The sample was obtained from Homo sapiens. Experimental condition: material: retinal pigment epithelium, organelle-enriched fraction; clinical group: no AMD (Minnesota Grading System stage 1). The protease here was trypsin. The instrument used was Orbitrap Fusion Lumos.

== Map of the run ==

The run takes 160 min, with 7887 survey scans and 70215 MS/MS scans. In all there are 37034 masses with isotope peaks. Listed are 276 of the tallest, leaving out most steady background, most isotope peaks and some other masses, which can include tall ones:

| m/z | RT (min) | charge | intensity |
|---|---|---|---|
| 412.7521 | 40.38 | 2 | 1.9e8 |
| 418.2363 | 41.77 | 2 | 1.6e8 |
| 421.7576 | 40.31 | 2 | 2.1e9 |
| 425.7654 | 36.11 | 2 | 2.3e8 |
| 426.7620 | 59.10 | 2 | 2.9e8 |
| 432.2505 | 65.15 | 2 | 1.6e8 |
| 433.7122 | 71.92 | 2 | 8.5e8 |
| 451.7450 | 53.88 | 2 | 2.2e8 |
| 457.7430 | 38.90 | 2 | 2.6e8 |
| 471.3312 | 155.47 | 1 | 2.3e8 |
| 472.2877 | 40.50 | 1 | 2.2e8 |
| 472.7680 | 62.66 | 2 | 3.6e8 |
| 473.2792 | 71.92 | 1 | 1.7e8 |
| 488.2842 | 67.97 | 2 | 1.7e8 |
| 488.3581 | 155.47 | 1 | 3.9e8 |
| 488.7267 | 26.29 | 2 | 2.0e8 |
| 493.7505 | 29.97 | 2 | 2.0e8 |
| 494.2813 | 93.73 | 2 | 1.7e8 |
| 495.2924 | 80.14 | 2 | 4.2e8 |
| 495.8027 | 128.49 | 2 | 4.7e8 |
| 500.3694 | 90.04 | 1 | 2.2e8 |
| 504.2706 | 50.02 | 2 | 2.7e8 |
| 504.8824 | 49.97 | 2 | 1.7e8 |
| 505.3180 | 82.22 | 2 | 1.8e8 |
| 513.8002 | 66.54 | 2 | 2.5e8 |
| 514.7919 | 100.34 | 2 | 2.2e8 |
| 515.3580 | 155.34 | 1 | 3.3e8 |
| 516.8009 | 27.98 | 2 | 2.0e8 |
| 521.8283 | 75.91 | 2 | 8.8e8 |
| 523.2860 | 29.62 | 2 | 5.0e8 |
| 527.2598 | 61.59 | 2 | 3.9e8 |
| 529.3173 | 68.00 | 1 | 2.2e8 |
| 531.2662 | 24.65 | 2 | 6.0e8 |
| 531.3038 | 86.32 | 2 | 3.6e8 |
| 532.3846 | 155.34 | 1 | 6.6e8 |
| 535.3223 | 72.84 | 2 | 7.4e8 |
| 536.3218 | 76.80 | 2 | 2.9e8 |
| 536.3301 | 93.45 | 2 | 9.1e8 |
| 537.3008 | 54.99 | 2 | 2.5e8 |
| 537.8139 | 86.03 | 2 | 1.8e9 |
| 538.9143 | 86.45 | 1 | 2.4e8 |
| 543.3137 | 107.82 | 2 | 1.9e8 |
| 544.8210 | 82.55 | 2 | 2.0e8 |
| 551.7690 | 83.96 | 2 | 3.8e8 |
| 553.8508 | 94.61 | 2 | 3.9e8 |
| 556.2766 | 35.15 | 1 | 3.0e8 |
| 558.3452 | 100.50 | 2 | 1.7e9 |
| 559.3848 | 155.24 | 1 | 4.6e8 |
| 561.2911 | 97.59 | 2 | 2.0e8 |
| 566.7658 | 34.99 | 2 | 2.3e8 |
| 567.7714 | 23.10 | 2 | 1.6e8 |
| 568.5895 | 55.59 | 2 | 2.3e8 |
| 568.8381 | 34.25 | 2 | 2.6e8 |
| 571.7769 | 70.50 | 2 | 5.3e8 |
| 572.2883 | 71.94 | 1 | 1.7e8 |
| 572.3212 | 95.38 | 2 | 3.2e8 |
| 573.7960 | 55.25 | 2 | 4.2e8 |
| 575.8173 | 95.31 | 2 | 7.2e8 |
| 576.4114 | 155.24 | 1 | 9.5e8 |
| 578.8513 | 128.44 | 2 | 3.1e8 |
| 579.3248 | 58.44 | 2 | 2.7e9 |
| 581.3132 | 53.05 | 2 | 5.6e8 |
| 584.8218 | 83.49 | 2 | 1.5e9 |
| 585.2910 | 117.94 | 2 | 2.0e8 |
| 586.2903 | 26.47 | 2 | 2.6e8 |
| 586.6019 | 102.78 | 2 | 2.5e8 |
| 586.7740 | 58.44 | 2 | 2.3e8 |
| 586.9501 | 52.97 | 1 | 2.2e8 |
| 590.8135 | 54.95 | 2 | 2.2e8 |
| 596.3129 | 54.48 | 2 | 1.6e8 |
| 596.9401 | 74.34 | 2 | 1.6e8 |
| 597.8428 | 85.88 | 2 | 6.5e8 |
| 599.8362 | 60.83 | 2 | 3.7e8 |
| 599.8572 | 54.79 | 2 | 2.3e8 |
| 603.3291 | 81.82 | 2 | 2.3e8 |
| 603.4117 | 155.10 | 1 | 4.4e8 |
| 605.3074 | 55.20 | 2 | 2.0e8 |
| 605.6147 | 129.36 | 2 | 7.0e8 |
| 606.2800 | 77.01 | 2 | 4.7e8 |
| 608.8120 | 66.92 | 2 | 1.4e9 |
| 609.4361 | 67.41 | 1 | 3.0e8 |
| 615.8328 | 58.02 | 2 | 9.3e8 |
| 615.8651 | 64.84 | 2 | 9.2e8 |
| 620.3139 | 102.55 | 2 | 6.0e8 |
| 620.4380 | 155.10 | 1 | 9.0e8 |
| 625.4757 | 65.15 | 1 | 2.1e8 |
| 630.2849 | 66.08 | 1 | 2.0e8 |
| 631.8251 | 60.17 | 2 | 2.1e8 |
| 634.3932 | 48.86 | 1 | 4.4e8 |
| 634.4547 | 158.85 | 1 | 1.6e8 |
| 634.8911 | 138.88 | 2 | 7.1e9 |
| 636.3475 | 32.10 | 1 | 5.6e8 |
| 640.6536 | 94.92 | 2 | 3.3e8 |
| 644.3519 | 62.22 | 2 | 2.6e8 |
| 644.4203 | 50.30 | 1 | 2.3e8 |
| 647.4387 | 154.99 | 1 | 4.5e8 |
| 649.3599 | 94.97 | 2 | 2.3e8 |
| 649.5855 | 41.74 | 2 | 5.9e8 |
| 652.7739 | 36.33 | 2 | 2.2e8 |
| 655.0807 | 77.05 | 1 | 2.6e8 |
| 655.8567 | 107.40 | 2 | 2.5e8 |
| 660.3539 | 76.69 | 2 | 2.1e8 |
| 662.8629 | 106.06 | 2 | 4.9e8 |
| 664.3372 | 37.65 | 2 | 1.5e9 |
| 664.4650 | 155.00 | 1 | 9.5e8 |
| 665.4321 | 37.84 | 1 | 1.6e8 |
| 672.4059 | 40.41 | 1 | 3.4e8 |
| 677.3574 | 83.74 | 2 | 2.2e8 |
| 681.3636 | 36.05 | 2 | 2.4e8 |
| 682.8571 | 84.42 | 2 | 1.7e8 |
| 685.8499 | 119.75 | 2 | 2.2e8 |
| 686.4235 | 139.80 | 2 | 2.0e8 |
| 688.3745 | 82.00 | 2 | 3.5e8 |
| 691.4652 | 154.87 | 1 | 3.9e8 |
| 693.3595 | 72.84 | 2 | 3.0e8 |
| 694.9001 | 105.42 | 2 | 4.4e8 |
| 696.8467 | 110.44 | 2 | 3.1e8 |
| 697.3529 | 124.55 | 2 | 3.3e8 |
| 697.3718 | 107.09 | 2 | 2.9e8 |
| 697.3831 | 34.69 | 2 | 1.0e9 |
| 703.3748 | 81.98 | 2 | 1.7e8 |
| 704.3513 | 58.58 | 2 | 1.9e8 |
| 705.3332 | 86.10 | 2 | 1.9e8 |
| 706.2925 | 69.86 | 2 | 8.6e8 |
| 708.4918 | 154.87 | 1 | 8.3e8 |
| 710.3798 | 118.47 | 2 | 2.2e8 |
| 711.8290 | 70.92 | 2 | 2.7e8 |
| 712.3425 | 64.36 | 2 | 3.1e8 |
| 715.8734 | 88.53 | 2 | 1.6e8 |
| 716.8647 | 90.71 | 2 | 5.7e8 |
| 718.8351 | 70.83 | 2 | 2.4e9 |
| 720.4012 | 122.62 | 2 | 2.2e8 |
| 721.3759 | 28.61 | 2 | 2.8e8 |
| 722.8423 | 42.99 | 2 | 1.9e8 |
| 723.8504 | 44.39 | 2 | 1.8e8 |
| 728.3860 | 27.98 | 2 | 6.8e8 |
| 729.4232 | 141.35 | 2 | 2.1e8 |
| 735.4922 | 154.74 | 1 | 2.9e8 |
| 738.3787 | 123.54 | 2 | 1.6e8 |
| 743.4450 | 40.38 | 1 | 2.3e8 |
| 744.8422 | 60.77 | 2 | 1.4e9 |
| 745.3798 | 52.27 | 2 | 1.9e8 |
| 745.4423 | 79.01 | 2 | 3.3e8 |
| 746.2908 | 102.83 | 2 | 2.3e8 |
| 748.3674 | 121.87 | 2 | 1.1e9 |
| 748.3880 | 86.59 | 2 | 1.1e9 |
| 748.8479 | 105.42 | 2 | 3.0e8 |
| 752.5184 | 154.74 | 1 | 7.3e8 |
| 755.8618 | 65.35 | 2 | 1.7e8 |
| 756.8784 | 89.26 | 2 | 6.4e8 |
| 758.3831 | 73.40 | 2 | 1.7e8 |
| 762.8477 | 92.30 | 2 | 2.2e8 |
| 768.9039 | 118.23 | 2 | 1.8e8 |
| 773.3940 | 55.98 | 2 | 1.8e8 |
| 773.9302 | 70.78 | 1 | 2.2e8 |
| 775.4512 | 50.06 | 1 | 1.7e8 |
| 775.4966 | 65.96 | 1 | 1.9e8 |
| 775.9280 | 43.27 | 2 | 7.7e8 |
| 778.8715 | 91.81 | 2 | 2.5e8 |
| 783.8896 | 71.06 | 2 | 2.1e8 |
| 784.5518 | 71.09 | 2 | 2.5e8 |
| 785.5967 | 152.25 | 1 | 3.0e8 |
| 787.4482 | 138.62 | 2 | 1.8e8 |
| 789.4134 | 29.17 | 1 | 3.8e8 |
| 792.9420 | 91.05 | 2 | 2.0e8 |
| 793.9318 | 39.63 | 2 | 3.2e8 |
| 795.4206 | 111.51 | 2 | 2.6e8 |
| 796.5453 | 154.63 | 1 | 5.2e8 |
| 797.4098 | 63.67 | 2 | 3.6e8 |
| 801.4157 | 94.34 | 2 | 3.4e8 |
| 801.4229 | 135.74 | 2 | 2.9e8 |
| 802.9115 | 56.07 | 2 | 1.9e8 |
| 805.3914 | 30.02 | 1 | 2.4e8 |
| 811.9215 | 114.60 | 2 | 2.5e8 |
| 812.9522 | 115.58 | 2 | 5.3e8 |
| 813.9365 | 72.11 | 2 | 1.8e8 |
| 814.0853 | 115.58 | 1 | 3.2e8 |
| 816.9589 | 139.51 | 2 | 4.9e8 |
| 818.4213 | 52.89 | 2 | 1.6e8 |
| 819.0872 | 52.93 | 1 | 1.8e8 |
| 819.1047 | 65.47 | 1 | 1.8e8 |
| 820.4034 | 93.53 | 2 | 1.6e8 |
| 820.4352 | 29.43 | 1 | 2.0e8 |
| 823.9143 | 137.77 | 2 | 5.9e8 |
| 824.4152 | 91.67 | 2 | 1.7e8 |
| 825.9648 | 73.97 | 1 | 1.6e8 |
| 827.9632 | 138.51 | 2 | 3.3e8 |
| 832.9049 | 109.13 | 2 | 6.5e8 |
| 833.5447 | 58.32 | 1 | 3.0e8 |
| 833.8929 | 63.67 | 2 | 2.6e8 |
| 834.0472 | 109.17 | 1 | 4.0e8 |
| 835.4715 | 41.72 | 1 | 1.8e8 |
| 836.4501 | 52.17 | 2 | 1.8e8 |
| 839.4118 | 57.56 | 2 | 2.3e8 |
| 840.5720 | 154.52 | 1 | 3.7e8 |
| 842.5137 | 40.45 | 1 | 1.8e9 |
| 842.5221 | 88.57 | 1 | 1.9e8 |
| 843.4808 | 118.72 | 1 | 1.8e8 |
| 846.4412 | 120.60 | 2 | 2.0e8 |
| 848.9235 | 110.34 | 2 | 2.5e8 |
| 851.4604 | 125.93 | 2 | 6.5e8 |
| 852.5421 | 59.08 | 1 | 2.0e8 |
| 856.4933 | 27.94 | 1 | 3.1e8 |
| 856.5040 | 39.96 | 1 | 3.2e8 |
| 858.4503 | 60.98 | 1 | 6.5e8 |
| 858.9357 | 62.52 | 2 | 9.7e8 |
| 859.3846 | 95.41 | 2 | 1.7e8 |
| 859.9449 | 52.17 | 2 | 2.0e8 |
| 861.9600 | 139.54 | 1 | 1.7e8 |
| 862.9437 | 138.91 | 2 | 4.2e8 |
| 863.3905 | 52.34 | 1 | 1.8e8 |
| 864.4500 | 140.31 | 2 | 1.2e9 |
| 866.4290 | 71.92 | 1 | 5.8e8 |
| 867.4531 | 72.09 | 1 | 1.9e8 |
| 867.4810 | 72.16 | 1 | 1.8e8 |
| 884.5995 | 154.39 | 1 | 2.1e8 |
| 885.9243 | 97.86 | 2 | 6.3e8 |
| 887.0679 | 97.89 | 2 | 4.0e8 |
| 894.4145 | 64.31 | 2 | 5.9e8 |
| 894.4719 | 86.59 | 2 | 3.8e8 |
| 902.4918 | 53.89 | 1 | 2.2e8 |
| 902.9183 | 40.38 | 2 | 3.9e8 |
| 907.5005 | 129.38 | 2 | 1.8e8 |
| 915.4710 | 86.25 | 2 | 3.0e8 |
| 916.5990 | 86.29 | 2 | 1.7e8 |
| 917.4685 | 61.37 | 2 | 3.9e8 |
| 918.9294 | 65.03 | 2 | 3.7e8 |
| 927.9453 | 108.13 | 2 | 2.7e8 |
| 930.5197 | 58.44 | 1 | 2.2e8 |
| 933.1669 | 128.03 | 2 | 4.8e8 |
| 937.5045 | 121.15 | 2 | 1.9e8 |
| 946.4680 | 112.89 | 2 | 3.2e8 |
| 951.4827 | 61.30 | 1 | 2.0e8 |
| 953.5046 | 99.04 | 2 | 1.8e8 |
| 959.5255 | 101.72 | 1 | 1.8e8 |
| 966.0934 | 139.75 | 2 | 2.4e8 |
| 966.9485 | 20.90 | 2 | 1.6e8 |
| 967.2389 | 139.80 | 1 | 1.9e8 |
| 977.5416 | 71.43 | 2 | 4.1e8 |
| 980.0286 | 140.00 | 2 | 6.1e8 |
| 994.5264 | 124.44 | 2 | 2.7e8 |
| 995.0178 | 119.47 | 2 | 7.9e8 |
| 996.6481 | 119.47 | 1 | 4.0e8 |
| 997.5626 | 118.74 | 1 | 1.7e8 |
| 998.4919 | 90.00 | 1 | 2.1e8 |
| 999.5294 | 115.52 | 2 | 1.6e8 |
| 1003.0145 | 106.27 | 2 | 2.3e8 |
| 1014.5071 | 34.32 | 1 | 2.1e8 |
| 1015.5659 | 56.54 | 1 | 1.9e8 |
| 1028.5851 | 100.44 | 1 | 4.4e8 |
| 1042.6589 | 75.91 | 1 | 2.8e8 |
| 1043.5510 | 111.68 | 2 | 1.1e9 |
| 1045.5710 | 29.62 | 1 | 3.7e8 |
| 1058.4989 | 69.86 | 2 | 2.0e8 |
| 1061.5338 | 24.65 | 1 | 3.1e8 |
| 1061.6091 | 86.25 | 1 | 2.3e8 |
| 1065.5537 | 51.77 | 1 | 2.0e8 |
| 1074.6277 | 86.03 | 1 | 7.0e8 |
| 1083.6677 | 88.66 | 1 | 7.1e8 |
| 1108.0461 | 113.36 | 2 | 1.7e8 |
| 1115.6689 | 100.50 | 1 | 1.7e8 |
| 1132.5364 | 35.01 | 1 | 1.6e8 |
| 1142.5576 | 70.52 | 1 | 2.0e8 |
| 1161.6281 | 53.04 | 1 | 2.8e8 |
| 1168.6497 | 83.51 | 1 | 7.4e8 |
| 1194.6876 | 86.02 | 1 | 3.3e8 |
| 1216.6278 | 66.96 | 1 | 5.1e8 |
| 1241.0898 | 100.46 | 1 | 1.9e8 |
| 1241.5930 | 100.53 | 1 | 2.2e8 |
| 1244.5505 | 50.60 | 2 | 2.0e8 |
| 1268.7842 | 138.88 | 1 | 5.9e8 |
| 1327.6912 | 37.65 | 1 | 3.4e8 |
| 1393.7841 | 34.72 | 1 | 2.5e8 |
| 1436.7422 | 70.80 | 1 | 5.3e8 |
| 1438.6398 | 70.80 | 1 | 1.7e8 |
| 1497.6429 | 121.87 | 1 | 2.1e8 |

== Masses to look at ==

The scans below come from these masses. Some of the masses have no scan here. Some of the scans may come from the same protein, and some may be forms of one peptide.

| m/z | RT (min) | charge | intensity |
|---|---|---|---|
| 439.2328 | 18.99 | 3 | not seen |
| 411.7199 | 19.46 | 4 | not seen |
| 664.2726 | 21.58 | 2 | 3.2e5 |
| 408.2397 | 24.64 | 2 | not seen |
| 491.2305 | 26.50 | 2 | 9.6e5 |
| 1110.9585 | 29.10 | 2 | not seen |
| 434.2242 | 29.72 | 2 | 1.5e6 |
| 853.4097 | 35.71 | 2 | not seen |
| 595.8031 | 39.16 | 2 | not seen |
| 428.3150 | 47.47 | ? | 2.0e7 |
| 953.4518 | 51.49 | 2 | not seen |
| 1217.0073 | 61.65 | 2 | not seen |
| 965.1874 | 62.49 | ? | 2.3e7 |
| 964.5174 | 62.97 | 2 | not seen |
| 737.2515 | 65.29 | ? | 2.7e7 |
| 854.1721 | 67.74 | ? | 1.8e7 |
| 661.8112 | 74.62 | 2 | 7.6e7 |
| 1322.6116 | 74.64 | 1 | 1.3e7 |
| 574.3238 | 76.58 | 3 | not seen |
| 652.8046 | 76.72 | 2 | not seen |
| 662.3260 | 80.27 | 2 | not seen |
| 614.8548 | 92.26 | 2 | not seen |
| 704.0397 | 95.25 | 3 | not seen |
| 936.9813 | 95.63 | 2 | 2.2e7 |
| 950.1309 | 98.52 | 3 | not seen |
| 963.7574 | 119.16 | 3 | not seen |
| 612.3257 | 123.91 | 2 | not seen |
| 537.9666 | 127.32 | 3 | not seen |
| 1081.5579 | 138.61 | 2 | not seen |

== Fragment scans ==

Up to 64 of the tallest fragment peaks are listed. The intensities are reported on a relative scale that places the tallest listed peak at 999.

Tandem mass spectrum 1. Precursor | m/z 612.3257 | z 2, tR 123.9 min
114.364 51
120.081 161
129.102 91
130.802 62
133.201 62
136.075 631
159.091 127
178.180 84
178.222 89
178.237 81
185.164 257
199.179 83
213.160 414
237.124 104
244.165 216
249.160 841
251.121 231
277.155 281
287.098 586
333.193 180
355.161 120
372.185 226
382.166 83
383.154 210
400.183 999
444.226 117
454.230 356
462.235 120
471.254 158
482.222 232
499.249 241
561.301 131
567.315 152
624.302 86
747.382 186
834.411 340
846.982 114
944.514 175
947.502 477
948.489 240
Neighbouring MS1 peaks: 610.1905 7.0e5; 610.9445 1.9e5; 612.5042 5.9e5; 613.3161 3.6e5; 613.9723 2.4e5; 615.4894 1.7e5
Peak labels:
mz,ion
333.193,y(2) +WK
462.235,y(3) +E
561.301,y(4) +V
747.382,y(5) +W
834.411,y(6) +S
947.502,y(7) +L
277.155,b(2) +LY
129.102,y(1)-H2O
444.226,y(3)-H2O
249.160,a(2)
136.075,imm Y
159.091,imm W
Candidates, best first:
- LYLSWVEWK (0.99)
Source protein: Perilipin-2 (PLIN2, Q99541)

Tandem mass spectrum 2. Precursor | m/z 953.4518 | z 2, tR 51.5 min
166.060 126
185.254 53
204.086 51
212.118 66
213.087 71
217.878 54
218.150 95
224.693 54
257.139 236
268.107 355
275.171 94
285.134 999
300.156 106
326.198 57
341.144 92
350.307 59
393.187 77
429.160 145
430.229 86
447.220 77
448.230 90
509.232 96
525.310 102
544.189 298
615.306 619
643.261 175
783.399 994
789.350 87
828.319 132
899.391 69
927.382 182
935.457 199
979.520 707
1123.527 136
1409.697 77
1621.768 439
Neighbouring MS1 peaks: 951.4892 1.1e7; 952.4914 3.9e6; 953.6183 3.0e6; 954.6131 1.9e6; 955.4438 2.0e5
Peak labels:
mz,ion
275.171,y(2) +QK
447.220,y(4) +GD
615.306,y(6) +PA
783.399,y(8) +PA
979.520,y(10) +PV
1409.697,y(14)
1621.768,y(16) +PD
285.134,b(2) +FH
828.319,b(7)
927.382,b(8) +V
257.139,a(2)
899.391,a(8)
213.087,internal PD
341.144,internal PAGD
429.160,internal PDTD
509.232,internal PAPAGD
544.189,internal PDTDD
643.261,internal PDTDDV
Candidates, best first:
- FHPDTDDVPVPAPAGDQK (0.90)
Source protein: Nucleobindin-1 (NUCB1, Q02818)

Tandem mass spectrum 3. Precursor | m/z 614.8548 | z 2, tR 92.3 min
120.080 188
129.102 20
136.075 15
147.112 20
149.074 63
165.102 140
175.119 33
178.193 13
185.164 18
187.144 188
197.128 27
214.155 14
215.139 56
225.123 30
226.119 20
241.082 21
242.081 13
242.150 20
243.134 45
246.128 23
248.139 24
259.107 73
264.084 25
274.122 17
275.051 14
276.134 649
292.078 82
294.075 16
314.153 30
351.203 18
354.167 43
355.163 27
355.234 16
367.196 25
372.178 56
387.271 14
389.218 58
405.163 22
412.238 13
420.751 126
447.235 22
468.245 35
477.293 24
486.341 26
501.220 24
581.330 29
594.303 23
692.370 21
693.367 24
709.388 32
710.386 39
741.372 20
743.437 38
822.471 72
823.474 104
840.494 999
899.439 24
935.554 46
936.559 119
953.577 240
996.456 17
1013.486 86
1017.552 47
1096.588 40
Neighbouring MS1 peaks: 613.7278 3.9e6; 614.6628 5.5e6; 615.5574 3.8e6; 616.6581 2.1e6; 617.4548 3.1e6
Peak labels:
mz,ion
175.119,y(1) +R
387.271,y(3) +LV
486.341,y(4) +V
743.437,y(6) +QE
840.494,y(7) +P
420.751,y(7)++
953.577,y(8) +I
477.293,y(8)++
276.134,b(2) +FQ
389.218,b(3) +I
823.474,y(7)-NH3
412.238,y(7)-NH3++
936.559,y(8)-NH3
259.107,b(2)-NH3
248.139,a(2)
214.155,internal QI-CO
226.119,internal PQ
242.150,internal QI
355.163,internal PQE
120.080,imm F
Candidates, best first:
- FQIPQEVLVR (0.99)
Source protein: Rod cGMP-specific 3',5'-cyclic phosphodiesterase subunit beta (PDE6B, P35913)
Probably co-isolated: MC(cam)LLQITGYK (2+), giving y(1) 147.112, b(2) 292.078, y(3) 367.196, b(3) 405.163, y(4) 468.245, y(5) 581.330, y(6) 709.388, y(7) 822.471, y(8) 935.554

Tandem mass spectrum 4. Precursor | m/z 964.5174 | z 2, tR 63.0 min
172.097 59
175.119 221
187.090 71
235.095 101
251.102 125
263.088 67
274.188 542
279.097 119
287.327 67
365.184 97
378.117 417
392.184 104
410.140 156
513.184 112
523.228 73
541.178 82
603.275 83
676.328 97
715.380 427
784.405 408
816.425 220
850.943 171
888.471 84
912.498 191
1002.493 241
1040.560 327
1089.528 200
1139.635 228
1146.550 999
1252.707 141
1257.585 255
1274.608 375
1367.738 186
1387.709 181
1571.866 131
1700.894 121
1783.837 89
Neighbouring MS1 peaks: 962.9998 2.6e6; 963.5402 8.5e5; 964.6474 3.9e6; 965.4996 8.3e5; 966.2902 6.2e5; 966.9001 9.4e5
Peak labels:
mz,ion
175.119,y(1) +R
274.188,y(2) +V
784.405,y(6)
912.498,y(7) +K
1040.560,y(8) +Q
1139.635,y(9) +V
1252.707,y(10) +L
1367.738,y(11) +D
1700.894,y(14) +EGF
850.943,y(14)++
676.328,b(6)
888.471,b(8) +LV
Candidates, best first:
- KVEGFDLVQKPSYYVR (0.99)
Source protein: Perilipin-2 (PLIN2, Q99541)

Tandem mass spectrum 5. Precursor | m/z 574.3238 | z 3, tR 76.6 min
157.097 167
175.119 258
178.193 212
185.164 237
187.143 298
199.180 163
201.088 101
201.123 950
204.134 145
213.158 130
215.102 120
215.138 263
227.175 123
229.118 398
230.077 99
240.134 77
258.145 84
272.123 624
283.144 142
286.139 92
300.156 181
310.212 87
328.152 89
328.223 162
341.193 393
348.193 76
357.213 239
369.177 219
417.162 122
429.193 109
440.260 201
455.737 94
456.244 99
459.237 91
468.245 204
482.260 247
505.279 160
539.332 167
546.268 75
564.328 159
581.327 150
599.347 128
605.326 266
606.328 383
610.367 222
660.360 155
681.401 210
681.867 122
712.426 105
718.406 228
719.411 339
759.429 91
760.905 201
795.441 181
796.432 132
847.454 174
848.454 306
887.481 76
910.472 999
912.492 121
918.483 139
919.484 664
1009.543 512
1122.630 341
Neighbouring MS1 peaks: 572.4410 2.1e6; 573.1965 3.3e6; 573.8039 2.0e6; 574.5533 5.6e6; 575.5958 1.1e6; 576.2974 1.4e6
Peak labels:
mz,ion
204.134,y(2) +GK
341.193,y(3) +H
440.260,y(4) +V
539.332,y(5) +V
610.367,y(6) +A
681.401,y(7) +A
796.432,y(8) +N(deam)
910.472,y(9) +N
455.737,y(9)++
1009.543,y(10) +V
505.279,y(10)++
1122.630,y(11) +L
157.097,b(2) +VG
272.123,b(3) +D
599.347,b(6) +ITI
712.426,b(7) +L
759.429,b(15)++
660.360,y(13)-NH3++
468.245,b(5)-H2O
581.327,b(6)-H2O
286.139,internal GDI
310.212,internal ITI-H2O
328.223,internal ITI
Candidates, best first:
- VGDITILVNN(deam)AAVVHGK (0.65)
- VGDITILVN(deam)NAAVVHGK (0.35)
Source protein: Short-chain dehydrogenase/reductase 3 (DHRS3, O75911)

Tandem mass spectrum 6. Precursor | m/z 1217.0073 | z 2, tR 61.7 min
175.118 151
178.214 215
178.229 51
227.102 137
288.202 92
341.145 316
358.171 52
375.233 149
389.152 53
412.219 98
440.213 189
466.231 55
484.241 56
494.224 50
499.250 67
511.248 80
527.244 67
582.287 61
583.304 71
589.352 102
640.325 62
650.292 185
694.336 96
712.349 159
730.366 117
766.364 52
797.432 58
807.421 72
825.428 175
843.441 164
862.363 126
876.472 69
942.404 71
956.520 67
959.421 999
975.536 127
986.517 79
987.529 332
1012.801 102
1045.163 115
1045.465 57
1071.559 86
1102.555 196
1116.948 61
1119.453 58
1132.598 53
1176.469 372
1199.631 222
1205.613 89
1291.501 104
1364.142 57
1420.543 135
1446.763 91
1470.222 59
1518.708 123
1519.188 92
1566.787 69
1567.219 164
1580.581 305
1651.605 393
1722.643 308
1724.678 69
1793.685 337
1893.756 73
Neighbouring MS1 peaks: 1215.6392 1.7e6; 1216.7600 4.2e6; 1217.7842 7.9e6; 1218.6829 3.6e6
Peak labels:
mz,ion
175.118,y(1) +R
288.202,y(2) +L
375.233,y(3) +S
650.292,y(5) +C(cam)D
862.363,y(7) +PD
959.421,y(8) +P
1119.453,y(9) +C(cam)
1176.469,y(10) +G
1291.501,y(11) +D
1420.543,y(12) +E
1580.581,y(13) +C(cam)
1651.605,y(14) +A
1722.643,y(15) +A
1793.685,y(16) +A
1116.948,y(20)++
640.325,b(6)
942.404,y(8)-NH3
694.336,b(7)-NH3
227.102,internal PE
341.145,internal PEN
440.213,internal PENV
511.248,internal PENVA
582.287,internal PENVAA
Candidates, best first:
- LSPENVAAAC(cam)EDGC(cam)PPDC(cam)DSLR (0.99)
Source protein: Rod cGMP-specific 3',5'-cyclic phosphodiesterase subunit beta (PDE6B, P35913)

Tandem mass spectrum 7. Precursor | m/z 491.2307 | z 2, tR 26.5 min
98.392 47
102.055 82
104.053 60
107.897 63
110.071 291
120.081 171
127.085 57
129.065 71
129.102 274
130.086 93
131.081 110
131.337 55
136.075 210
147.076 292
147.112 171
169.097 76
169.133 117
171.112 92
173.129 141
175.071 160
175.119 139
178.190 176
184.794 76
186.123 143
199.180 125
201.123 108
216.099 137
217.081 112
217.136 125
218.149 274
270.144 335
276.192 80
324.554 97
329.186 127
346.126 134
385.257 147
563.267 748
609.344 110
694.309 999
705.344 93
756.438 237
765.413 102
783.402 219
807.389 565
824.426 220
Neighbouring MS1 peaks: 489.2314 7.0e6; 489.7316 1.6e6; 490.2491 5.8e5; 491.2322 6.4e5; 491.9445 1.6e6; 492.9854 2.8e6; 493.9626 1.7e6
Peak labels:
mz,ion
147.112,y(1) +K
218.149,y(2) +A
563.267,y(5) +SEE
694.309,y(6) +M
807.389,y(7) +L
175.071,b(2) +SS
129.102,y(1)-H2O
130.086,y(1)-NH3
201.123,y(2)-NH3
270.144,b(3)-H2O
147.076,a(2)
217.081,internal SE
346.126,internal SEE
102.055,imm E
104.053,imm M
Candidates, best first:
- SSLMSEEAK (0.99)
Source protein: Syntaxin-8 (STX8, Q9UNK0)

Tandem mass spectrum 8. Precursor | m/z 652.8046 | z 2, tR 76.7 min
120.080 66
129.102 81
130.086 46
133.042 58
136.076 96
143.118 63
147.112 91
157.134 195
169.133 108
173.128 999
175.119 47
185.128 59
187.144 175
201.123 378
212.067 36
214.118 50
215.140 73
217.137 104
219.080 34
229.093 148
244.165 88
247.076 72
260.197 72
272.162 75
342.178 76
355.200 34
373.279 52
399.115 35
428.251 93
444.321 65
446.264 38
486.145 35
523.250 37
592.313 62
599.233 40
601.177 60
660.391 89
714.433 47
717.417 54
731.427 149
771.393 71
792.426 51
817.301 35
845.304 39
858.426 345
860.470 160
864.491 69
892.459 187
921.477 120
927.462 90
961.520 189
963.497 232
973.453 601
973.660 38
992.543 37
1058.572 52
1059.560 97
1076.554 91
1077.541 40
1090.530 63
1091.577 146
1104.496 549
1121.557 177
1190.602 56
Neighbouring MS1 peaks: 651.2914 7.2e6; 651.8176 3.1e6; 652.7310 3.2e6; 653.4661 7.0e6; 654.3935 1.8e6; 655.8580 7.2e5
Peak labels:
mz,ion
147.112,y(1) +K
260.197,y(2) +L
373.279,y(3) +L
444.321,y(4) +A
771.393,y(7) +D(-h2o)DD
858.426,y(8) +S
973.453,y(9) +D
1104.496,y(10) +M
201.123,b(2) +SL
129.102,y(1)-H2O
130.086,y(1)-NH3
173.128,a(2)
157.134,internal AL-CO
185.128,internal AL
219.080,internal MD-CO
247.076,internal MD
399.115,internal D(-h2o)DDA
Candidates, best first:
- SLMDSD(-h2o)DDALLK (0.30)
- SLMDSDD(-h2o)DALLK (0.30)
- SLMDSDDD(-h2o)ALLK (0.30)
Source protein: Short-chain dehydrogenase/reductase 3 (DHRS3, O75911)

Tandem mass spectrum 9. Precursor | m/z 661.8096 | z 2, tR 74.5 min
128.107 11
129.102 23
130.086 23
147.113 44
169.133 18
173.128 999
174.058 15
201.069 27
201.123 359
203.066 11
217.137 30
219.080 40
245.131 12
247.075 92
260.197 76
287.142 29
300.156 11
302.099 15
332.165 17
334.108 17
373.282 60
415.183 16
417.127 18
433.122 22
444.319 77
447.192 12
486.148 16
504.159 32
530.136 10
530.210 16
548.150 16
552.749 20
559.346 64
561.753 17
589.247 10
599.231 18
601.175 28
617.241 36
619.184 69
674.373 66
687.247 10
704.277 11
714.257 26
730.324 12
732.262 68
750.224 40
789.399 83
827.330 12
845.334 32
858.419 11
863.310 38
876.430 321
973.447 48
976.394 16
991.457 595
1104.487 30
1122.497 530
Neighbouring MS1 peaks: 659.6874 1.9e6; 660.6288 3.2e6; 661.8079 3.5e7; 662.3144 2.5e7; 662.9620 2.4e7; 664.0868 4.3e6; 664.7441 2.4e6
Peak labels:
mz,ion
147.113,y(1) +K
260.197,y(2) +L
373.282,y(3) +L
444.319,y(4) +A
559.346,y(5) +D
674.373,y(6) +D
789.399,y(7) +D
876.430,y(8) +S
991.457,y(9) +D
1122.497,y(10) +M
561.753,y(10)++
201.123,b(2) +SL
332.165,b(3) +M
447.192,b(4) +D
129.102,y(1)-H2O
130.086,y(1)-NH3
858.419,y(8)-H2O
973.447,y(9)-H2O
1104.487,y(10)-H2O
552.749,y(10)-H2O++
173.128,a(2)
203.066,internal DS
217.137,internal LM-CO
219.080,internal MD-CO
245.131,internal LM
247.075,internal MD
300.156,internal DAL
302.099,internal DDA
334.108,internal MDS
415.183,internal DDAL
417.127,internal DDDA
433.122,internal DSDD
Candidates, best first:
- SLMDSDDDALLK (0.99)
Source protein: Short-chain dehydrogenase/reductase 3 (DHRS3, O75911)

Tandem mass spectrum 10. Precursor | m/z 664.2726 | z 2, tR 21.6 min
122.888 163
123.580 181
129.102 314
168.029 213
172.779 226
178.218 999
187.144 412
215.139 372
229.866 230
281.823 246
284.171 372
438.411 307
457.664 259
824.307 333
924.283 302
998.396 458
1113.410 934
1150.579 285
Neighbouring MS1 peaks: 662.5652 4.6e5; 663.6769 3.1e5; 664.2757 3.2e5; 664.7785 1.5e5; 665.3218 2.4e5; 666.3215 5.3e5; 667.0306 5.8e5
Peak labels:
mz,ion
284.171,y(2) +HK
998.396,y(8)
1113.410,y(9) +D
215.139,b(2) +LT
824.307,b(7)
129.102,y(1)-H2O
187.144,a(2)
Candidates, best first:
- LTDSSC(cam)C(cam)GYHK (0.90)
Source protein: Protein sel-1 homolog 3 (SEL1L3, Q68CR1)

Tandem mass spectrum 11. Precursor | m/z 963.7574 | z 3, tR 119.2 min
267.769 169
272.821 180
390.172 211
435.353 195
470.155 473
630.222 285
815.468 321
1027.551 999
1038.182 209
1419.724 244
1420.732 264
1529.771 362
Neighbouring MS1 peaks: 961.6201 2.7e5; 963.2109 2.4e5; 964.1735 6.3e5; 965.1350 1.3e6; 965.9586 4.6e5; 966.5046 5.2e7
Peak labels:
mz,ion
815.468,y(8)
1027.551,y(10) +PD
1529.771,y(14)
470.155,b(4)
630.222,internal PDEC(cam)Q
Candidates, best first:
- (pyro)-QENDFNPDEC(cam)QPYELPDGSVVINAR (0.60)
- other (0.40)
Source protein: Sialidase-1 (NEU1, Q99519), if the peptide is right

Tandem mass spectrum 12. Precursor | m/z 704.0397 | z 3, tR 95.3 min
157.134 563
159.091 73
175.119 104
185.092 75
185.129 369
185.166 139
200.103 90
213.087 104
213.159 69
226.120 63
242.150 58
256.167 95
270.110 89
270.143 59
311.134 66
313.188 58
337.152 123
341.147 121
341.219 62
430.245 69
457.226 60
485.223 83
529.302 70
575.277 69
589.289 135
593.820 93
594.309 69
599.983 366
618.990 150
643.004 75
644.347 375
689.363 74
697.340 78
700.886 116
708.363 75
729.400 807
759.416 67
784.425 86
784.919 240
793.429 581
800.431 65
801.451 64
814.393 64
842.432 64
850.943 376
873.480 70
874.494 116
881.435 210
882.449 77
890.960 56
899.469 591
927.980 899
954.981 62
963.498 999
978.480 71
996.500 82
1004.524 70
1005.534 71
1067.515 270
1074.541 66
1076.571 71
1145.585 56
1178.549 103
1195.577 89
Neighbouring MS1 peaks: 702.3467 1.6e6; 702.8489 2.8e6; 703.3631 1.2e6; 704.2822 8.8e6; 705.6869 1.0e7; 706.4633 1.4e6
Peak labels:
mz,ion
175.119,y(1) +R
430.245,y(4) +PSA
529.302,y(9)++
593.820,y(10)++ +E
644.347,y(11)++ +T
700.886,y(12)++ +I
729.400,y(13)++ +G
793.429,y(14)++ +Q
850.943,y(15)++ +D
899.469,y(16)++ +P
927.980,y(17)++ +G
618.990,y(17)+++
963.498,y(18)++ +A
185.129,b(2) +AL
256.167,b(3) +A
313.188,b(4) +G
814.393,y(7)-NH3
784.425,y(14)-H2O++
784.919,y(14)-NH3++
842.432,y(15)-NH3++
890.960,y(16)-NH3++
954.981,y(18)-NH3++
157.134,a(2)
185.092,internal PS
213.087,internal PD
226.120,internal AGP
242.150,internal LAG
270.110,internal GPD
341.147,internal PDQ
Candidates, best first:
- ALAGPDQGITEILMNRPSAR (0.99)
Source protein: Enoyl-CoA hydratase domain-containing protein 2, mitochondrial (ECHDC2, Q86YB7)

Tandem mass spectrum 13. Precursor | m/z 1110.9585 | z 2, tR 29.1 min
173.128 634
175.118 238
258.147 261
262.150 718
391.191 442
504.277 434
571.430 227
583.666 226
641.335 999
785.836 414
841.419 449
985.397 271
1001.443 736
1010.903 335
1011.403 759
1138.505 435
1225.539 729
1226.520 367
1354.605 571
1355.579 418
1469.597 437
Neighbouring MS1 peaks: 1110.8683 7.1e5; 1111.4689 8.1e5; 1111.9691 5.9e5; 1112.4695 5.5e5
Peak labels:
mz,ion
175.118,y(1) +R
262.150,y(2) +S
391.191,y(3) +E
504.277,y(4) +I
641.335,y(5) +H
841.419,y(7) +AE
1001.443,y(8) +C(cam)
1138.505,y(9) +H
1225.539,y(10) +S
1354.605,y(11) +E
1469.597,y(12) +D
785.836,y(13)++ +T
1010.903,y(17)++
258.147,b(3) +SIG
173.128,a(2)
1011.403,y(17)++ isotope
Candidates, best first:
- SIGYDDTDESHC(cam)AEHIESR (0.99)
Source protein: Perilipin-2 (PLIN2, Q99541)

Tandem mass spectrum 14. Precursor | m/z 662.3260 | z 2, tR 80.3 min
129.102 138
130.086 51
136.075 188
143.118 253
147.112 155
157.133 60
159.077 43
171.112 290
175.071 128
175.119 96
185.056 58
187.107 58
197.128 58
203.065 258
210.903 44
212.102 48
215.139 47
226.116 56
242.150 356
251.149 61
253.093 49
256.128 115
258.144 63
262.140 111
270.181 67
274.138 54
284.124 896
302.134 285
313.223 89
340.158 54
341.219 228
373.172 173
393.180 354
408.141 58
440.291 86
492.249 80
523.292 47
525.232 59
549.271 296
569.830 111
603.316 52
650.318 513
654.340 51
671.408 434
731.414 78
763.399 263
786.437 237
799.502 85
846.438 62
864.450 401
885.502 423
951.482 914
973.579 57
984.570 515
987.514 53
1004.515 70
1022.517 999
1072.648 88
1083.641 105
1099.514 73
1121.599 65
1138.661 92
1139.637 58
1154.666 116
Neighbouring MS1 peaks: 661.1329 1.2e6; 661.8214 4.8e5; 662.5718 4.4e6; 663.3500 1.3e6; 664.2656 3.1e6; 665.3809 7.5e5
Peak labels:
mz,ion
147.112,y(1) +K
262.140,y(2) +D
393.180,y(3) +M
492.249,y(4) +V
549.271,y(5) +G
650.318,y(6) +T
763.399,y(7) +I
864.450,y(8) +T
951.482,y(9) +S
1022.517,y(10) +A
203.065,b(2) +DS
302.134,b(3) +V
373.172,b(4) +A
129.102,y(1)-H2O
130.086,y(1)-NH3
846.438,y(8)-H2O
1004.515,y(10)-H2O
185.056,b(2)-H2O
284.124,b(3)-H2O
175.071,a(2)
274.138,a(3)
143.118,internal VA-CO
159.077,internal AS
171.112,internal VA
187.107,internal SV
197.128,internal TI-H2O
215.139,internal TI
258.144,internal SVA
Candidates, best first:
- DSVASTITGVMDK (0.99)
Source protein: Perilipin-2 (PLIN2, Q99541)

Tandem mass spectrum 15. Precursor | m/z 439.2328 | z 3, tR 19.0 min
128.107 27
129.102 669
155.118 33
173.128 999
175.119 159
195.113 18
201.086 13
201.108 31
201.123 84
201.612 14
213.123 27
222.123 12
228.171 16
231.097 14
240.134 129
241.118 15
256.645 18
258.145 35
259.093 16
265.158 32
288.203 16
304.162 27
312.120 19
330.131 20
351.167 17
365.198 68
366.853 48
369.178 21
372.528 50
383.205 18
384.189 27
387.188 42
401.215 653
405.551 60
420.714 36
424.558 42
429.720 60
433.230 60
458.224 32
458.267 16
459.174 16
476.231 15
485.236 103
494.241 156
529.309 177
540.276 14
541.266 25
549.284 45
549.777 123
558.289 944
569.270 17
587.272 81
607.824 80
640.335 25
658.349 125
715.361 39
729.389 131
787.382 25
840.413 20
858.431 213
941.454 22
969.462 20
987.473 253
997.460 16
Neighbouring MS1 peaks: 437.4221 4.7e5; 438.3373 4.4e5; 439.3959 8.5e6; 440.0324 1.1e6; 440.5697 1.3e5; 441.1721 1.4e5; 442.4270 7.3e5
Peak labels:
mz,ion
175.119,y(1) +R
304.162,y(2) +E
401.215,y(3) +P
201.108,y(3)++
529.309,y(4) +K
265.158,y(4)++
729.389,y(6) +AE
365.198,y(6)++
858.431,y(7) +E
429.720,y(7)++
987.473,y(8) +E
494.241,y(8)++
558.289,y(9)++ +K
372.528,y(9)+++
607.824,y(10)++ +V
405.551,y(10)+++
201.123,b(2) +TV
787.382,b(7)
383.205,y(3)-H2O
384.189,y(3)-NH3
256.645,y(4)-NH3++
840.413,y(7)-H2O
420.714,y(7)-H2O++
969.462,y(8)-H2O
485.236,y(8)-H2O++
549.284,y(9)-H2O++
549.777,y(9)-NH3++
640.335,b(6)-H2O
173.128,a(2)
433.230,p-H2O+++
658.349,p++
201.086,internal EA
228.171,internal VK
231.097,internal EE-CO
240.134,internal KE-H2O
258.145,internal KE
259.093,internal EE
312.120,internal EEA-H2O
330.131,internal EEA
369.178,internal KEE-H2O
387.188,internal KEE
458.224,internal KEEA
459.174,internal EEAE
201.612,y(3)++ isotope
Candidates, best first:
- TVKEEAEKPER (0.99)
Source protein: Glucosidase 2 subunit beta (PRKCSH, P14314)

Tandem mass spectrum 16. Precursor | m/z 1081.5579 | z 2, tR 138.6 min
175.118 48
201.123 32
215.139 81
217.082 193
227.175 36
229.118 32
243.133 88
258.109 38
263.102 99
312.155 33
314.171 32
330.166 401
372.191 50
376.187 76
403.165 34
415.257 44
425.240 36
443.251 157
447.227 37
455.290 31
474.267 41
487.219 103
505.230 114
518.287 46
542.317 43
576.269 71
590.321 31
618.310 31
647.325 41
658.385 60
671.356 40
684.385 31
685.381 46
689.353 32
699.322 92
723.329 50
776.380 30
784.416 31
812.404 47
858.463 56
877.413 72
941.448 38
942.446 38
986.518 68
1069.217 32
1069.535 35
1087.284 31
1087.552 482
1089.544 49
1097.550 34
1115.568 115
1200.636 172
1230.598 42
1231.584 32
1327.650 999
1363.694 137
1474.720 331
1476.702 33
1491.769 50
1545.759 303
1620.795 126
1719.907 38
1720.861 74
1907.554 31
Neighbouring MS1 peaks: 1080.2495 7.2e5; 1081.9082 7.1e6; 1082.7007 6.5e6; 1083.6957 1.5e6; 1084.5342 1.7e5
Peak labels:
mz,ion
518.287,y(4)
647.325,y(5) +E
776.380,y(6) +E
877.413,y(7) +T
1087.552,y(9) +PL
1200.636,y(10) +L
1363.694,y(11) +Y
1491.769,y(12) +Q
1620.795,y(13) +E
217.082,b(2) +SE
330.166,b(3) +L
443.251,b(4) +L
542.317,b(5) +V
671.356,b(6) +E
1069.535,y(9)-H2O
1474.720,y(12)-NH3
312.155,b(3)-H2O
425.240,b(4)-H2O
415.257,a(4)
201.123,internal VE-CO
215.139,internal LT
227.175,internal LL
229.118,internal VE
243.133,internal EL
258.109,internal EQ
455.290,internal ELLV
699.322,internal PLTEEE
Candidates, best first:
- SELLVEQYLPLTEEELEK (0.99)
Source protein: Perilipin-2 (PLIN2, Q99541)

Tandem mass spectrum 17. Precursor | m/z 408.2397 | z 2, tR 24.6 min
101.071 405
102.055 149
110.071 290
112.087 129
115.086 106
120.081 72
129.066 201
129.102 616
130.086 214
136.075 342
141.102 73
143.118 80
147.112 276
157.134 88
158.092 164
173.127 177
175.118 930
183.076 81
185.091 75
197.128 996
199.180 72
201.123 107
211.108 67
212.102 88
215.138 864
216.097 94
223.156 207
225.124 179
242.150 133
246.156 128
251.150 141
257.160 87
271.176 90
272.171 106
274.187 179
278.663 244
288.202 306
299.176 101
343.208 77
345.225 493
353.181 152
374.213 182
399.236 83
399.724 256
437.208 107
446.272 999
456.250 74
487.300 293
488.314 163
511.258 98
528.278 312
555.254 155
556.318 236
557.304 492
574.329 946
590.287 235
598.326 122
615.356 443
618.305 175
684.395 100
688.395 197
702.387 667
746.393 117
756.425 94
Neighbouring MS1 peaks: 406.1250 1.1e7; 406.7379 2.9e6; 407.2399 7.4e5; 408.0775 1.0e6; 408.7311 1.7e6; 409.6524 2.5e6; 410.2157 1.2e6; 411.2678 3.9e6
Peak labels:
mz,ion
175.118,y(1) +R
274.187,y(2) +V
345.225,y(3) +A
446.272,y(4) +T
574.329,y(5) +Q
702.387,y(6) +Q
242.150,b(2) +LQ
158.092,y(1)-NH3
257.160,y(2)-NH3
556.318,y(5)-H2O
557.304,y(5)-NH3
278.663,y(5)-H2O++
225.124,b(2)-NH3
353.181,b(3)-NH3
399.236,p-H2O++
399.724,p-NH3++
101.071,imm Q
112.087,imm R-NH3
Candidates, best first:
- LQQTAVR (0.95)
Source protein: Taste receptor type 2 member 42 (TAS2R42, Q7RTR8)

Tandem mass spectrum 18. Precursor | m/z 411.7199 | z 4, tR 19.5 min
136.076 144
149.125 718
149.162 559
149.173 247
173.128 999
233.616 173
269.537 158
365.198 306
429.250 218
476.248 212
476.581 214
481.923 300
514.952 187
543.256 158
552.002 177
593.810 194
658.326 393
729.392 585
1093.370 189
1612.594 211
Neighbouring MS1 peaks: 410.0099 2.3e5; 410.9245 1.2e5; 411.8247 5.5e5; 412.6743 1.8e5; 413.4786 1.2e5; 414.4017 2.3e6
Relative to scan 15, this peptide measures about 328.17 Da heavier. Moved by the same mass, divided by the ion's charge: scan 15's y(3) to 729.392 (y(6) here), y(3)++ to 365.198 (y(6)++ here), y(4)++ to 429.250 (y(7)++ here), y(7)++ to 593.810 (y(10)++ here), y(8)++ to 658.326 (y(11)++ here).
Peak labels:
mz,ion
729.392,y(6)
365.198,y(6)++
429.250,y(7)++ +K
593.810,y(10)++ +EAE
658.326,y(11)++ +E
481.923,y(12)+++ +K
514.952,y(13)+++ +V
476.248,b(12)+++
173.128,a(2)
476.581,b(12)+++ isotope
Candidates, best first:
- TVKEEAEKPEREAK (0.99)
Source protein: Glucosidase 2 subunit beta (PRKCSH, P14314)

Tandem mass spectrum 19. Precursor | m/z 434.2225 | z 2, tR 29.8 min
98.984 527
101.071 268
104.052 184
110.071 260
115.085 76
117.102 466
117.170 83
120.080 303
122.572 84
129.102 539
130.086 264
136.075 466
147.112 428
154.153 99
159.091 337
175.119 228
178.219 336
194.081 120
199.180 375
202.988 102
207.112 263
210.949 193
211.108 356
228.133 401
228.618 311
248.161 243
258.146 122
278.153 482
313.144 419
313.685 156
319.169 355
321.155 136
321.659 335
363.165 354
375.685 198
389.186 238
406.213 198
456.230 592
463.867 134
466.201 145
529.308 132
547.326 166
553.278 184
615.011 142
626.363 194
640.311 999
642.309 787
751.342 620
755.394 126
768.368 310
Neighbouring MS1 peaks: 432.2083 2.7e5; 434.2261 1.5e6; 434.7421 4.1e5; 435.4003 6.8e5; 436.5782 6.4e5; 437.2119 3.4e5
Peak labels:
mz,ion
147.112,y(1) +K
278.153,y(2) +M
406.213,y(3) +Q
553.278,y(4) +F
640.311,y(5) +S
768.368,y(6) +Q
228.133,b(2) +VQ
129.102,y(1)-H2O
130.086,y(1)-NH3
389.186,y(3)-NH3
751.342,y(6)-NH3
375.685,y(6)-H2O++
211.108,b(2)-NH3
363.165,internal QSF
101.071,imm Q
104.052,imm M
120.080,imm F
Candidates, best first:
- VQSFQMK (0.99)
Source protein: Vacuolar protein sorting-associated protein 35 (VPS35, Q96QK1)

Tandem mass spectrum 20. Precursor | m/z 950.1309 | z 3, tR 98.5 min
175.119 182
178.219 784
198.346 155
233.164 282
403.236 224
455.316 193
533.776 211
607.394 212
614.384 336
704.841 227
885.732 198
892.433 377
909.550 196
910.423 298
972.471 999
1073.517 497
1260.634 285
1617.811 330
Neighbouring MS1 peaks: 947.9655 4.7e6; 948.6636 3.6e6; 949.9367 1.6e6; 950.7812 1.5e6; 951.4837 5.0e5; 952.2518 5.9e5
Peak labels: no assignments
Candidates, best first: no peptide assigned

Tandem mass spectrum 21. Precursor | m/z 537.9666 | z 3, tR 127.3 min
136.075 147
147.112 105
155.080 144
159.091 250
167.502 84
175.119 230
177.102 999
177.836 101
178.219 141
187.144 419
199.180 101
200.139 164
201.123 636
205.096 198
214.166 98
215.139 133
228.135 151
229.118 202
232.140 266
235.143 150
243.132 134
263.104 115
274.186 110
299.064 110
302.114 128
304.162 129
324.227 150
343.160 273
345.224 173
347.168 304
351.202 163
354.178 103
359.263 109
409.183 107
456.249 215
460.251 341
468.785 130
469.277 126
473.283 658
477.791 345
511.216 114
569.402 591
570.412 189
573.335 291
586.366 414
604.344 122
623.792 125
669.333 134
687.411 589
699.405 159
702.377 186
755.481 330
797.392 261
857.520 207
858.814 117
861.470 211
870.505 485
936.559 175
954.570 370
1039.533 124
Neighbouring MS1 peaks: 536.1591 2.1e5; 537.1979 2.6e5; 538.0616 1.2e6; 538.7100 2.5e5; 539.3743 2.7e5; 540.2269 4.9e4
Peak labels:
mz,ion
175.119,y(1) +R
274.186,y(2) +V
345.224,y(3) +A
473.283,y(4) +Q
586.366,y(5) +I
687.411,y(6) +T
857.520,y(8) +GL
954.570,y(9) +P
477.791,y(9)++
229.118,b(2) +DL
343.160,b(3) +N
456.249,b(4) +L
936.559,y(9)-H2O
468.785,y(9)-H2O++
469.277,y(9)-NH3++
201.123,a(2)
Candidates, best first:
- DLNLMAPGLTIQAVR (0.99)
Source protein: Erlin-1 (ERLIN1, O75477)

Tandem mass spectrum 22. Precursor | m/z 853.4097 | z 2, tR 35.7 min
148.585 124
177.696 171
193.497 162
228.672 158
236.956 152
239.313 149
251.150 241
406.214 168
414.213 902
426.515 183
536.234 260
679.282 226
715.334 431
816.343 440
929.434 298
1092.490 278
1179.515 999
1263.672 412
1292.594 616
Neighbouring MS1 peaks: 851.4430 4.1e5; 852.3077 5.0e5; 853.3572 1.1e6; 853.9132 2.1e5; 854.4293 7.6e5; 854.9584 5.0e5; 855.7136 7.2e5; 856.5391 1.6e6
Peak labels:
mz,ion
679.282,y(5)
816.343,y(6) +H
929.434,y(7) +L
1092.490,y(8) +Y
1179.515,y(9) +S
1292.594,y(10) +L
715.334,y(11)++ +H
414.213,b(3) +IYH
251.150,internal HL
Candidates, best first:
- IYHLSYLHNC(cam)ETR (0.99)
Source protein: Rod cGMP-specific 3',5'-cyclic phosphodiesterase subunit beta (PDE6B, P35913)

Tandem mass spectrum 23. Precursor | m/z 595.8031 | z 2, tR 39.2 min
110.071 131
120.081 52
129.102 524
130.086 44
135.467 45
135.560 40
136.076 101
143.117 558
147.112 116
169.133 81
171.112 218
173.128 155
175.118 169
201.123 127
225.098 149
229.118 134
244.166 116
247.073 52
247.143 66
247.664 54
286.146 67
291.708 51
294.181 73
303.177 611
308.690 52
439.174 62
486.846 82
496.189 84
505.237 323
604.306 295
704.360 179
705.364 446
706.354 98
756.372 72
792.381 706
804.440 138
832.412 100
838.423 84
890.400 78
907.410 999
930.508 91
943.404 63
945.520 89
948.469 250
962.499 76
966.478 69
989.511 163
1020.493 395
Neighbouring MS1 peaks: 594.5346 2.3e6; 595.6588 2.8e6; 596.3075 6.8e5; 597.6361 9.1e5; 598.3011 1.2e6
Peak labels:
mz,ion
175.118,y(1) +R
303.177,y(2) +Q
505.237,y(4) +SD
604.306,y(5) +V
792.381,y(7) +ST
907.410,y(8) +D
1020.493,y(9) +I
171.112,b(2) +GI
143.117,a(2)
173.128,internal TV-CO
201.123,internal TV
229.118,internal ID
Candidates, best first:
- GIIDSTVSDQR (0.99)
Source protein: Plasma membrane calcium-transporting ATPase 1 (ATP2B1, P20020)

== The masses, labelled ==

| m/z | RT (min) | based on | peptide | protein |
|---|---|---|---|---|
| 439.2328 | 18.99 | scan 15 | TVKEEAEKPER | PRKCSH |
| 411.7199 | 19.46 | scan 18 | TVKEEAEKPEREAK | PRKCSH |
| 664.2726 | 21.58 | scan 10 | LTDSSC(cam)C(cam)GYHK | SEL1L3 |
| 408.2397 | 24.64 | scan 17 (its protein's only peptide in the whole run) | LQQTAVR | TAS2R42 (rests on one peptide) |
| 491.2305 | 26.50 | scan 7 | SSLMSEEAK | STX8 |
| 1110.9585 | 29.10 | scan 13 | SIGYDDTDESHC(cam)AEHIESR | PLIN2 |
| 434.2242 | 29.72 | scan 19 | VQSFQMK | VPS35 |
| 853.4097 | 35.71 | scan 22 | IYHLSYLHNC(cam)ETR | PDE6B |
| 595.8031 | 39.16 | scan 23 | GIIDSTVSDQR | ATP2B1 |
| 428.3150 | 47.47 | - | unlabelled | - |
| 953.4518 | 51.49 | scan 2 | FHPDTDDVPVPAPAGDQK | NUCB1 |
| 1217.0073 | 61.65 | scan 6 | LSPENVAAAC(cam)EDGC(cam)PPDC(cam)DSLR | PDE6B |
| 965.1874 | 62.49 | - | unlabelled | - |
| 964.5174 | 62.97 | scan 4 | KVEGFDLVQKPSYYVR | PLIN2 |
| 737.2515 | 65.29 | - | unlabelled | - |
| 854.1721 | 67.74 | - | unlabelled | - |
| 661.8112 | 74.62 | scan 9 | SLMDSDDDALLK | DHRS3 |
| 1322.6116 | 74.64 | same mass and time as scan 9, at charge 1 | SLMDSDDDALLK | DHRS3 |
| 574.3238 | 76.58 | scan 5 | VGDITILVNN(deam)AAVVHGK (site uncertain) | DHRS3 |
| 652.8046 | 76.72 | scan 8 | SLMDSD(-h2o)DDALLK (site uncertain) | DHRS3 |
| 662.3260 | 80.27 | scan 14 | DSVASTITGVMDK | PLIN2 |
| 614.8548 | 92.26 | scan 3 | FQIPQEVLVR | PDE6B |
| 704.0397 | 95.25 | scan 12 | ALAGPDQGITEILMNRPSAR | ECHDC2 |
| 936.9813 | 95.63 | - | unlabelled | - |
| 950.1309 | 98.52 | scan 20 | unlabelled | - |
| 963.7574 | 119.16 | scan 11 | (pyro)-QENDFNPDEC(cam)QPYELPDGSVVINAR (uncertain) | NEU1, if the peptide is right |
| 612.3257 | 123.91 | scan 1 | LYLSWVEWK | PLIN2 |
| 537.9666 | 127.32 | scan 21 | DLNLMAPGLTIQAVR | ERLIN1 |
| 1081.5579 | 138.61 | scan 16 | SELLVEQYLPLTEEELEK | PLIN2 |

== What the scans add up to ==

- Scans 1, 4, 13, 14 and 16: 5 peptides of Perilipin-2 (PLIN2, Q99541). These scans cover residues 128-140, 183-200, 204-219, 281-289 and 291-309 of its 437 residues.
- Scans 3, 6 and 22: 3 peptides of Rod cGMP-specific 3',5'-cyclic phosphodiesterase subunit beta (PDE6B, P35913). These scans cover residues 27-48, 222-234 and 533-542 of its 854 residues.
- Scans 5, 8 and 9: 2 peptides of Short-chain dehydrogenase/reductase 3 (DHRS3, O75911). These scans cover residues 114-142 of its 302 residues.
- Scans 15 and 18: 2 peptides of Glucosidase 2 subunit beta (PRKCSH, P14314). These scans cover residues 178-191 of its 528 residues.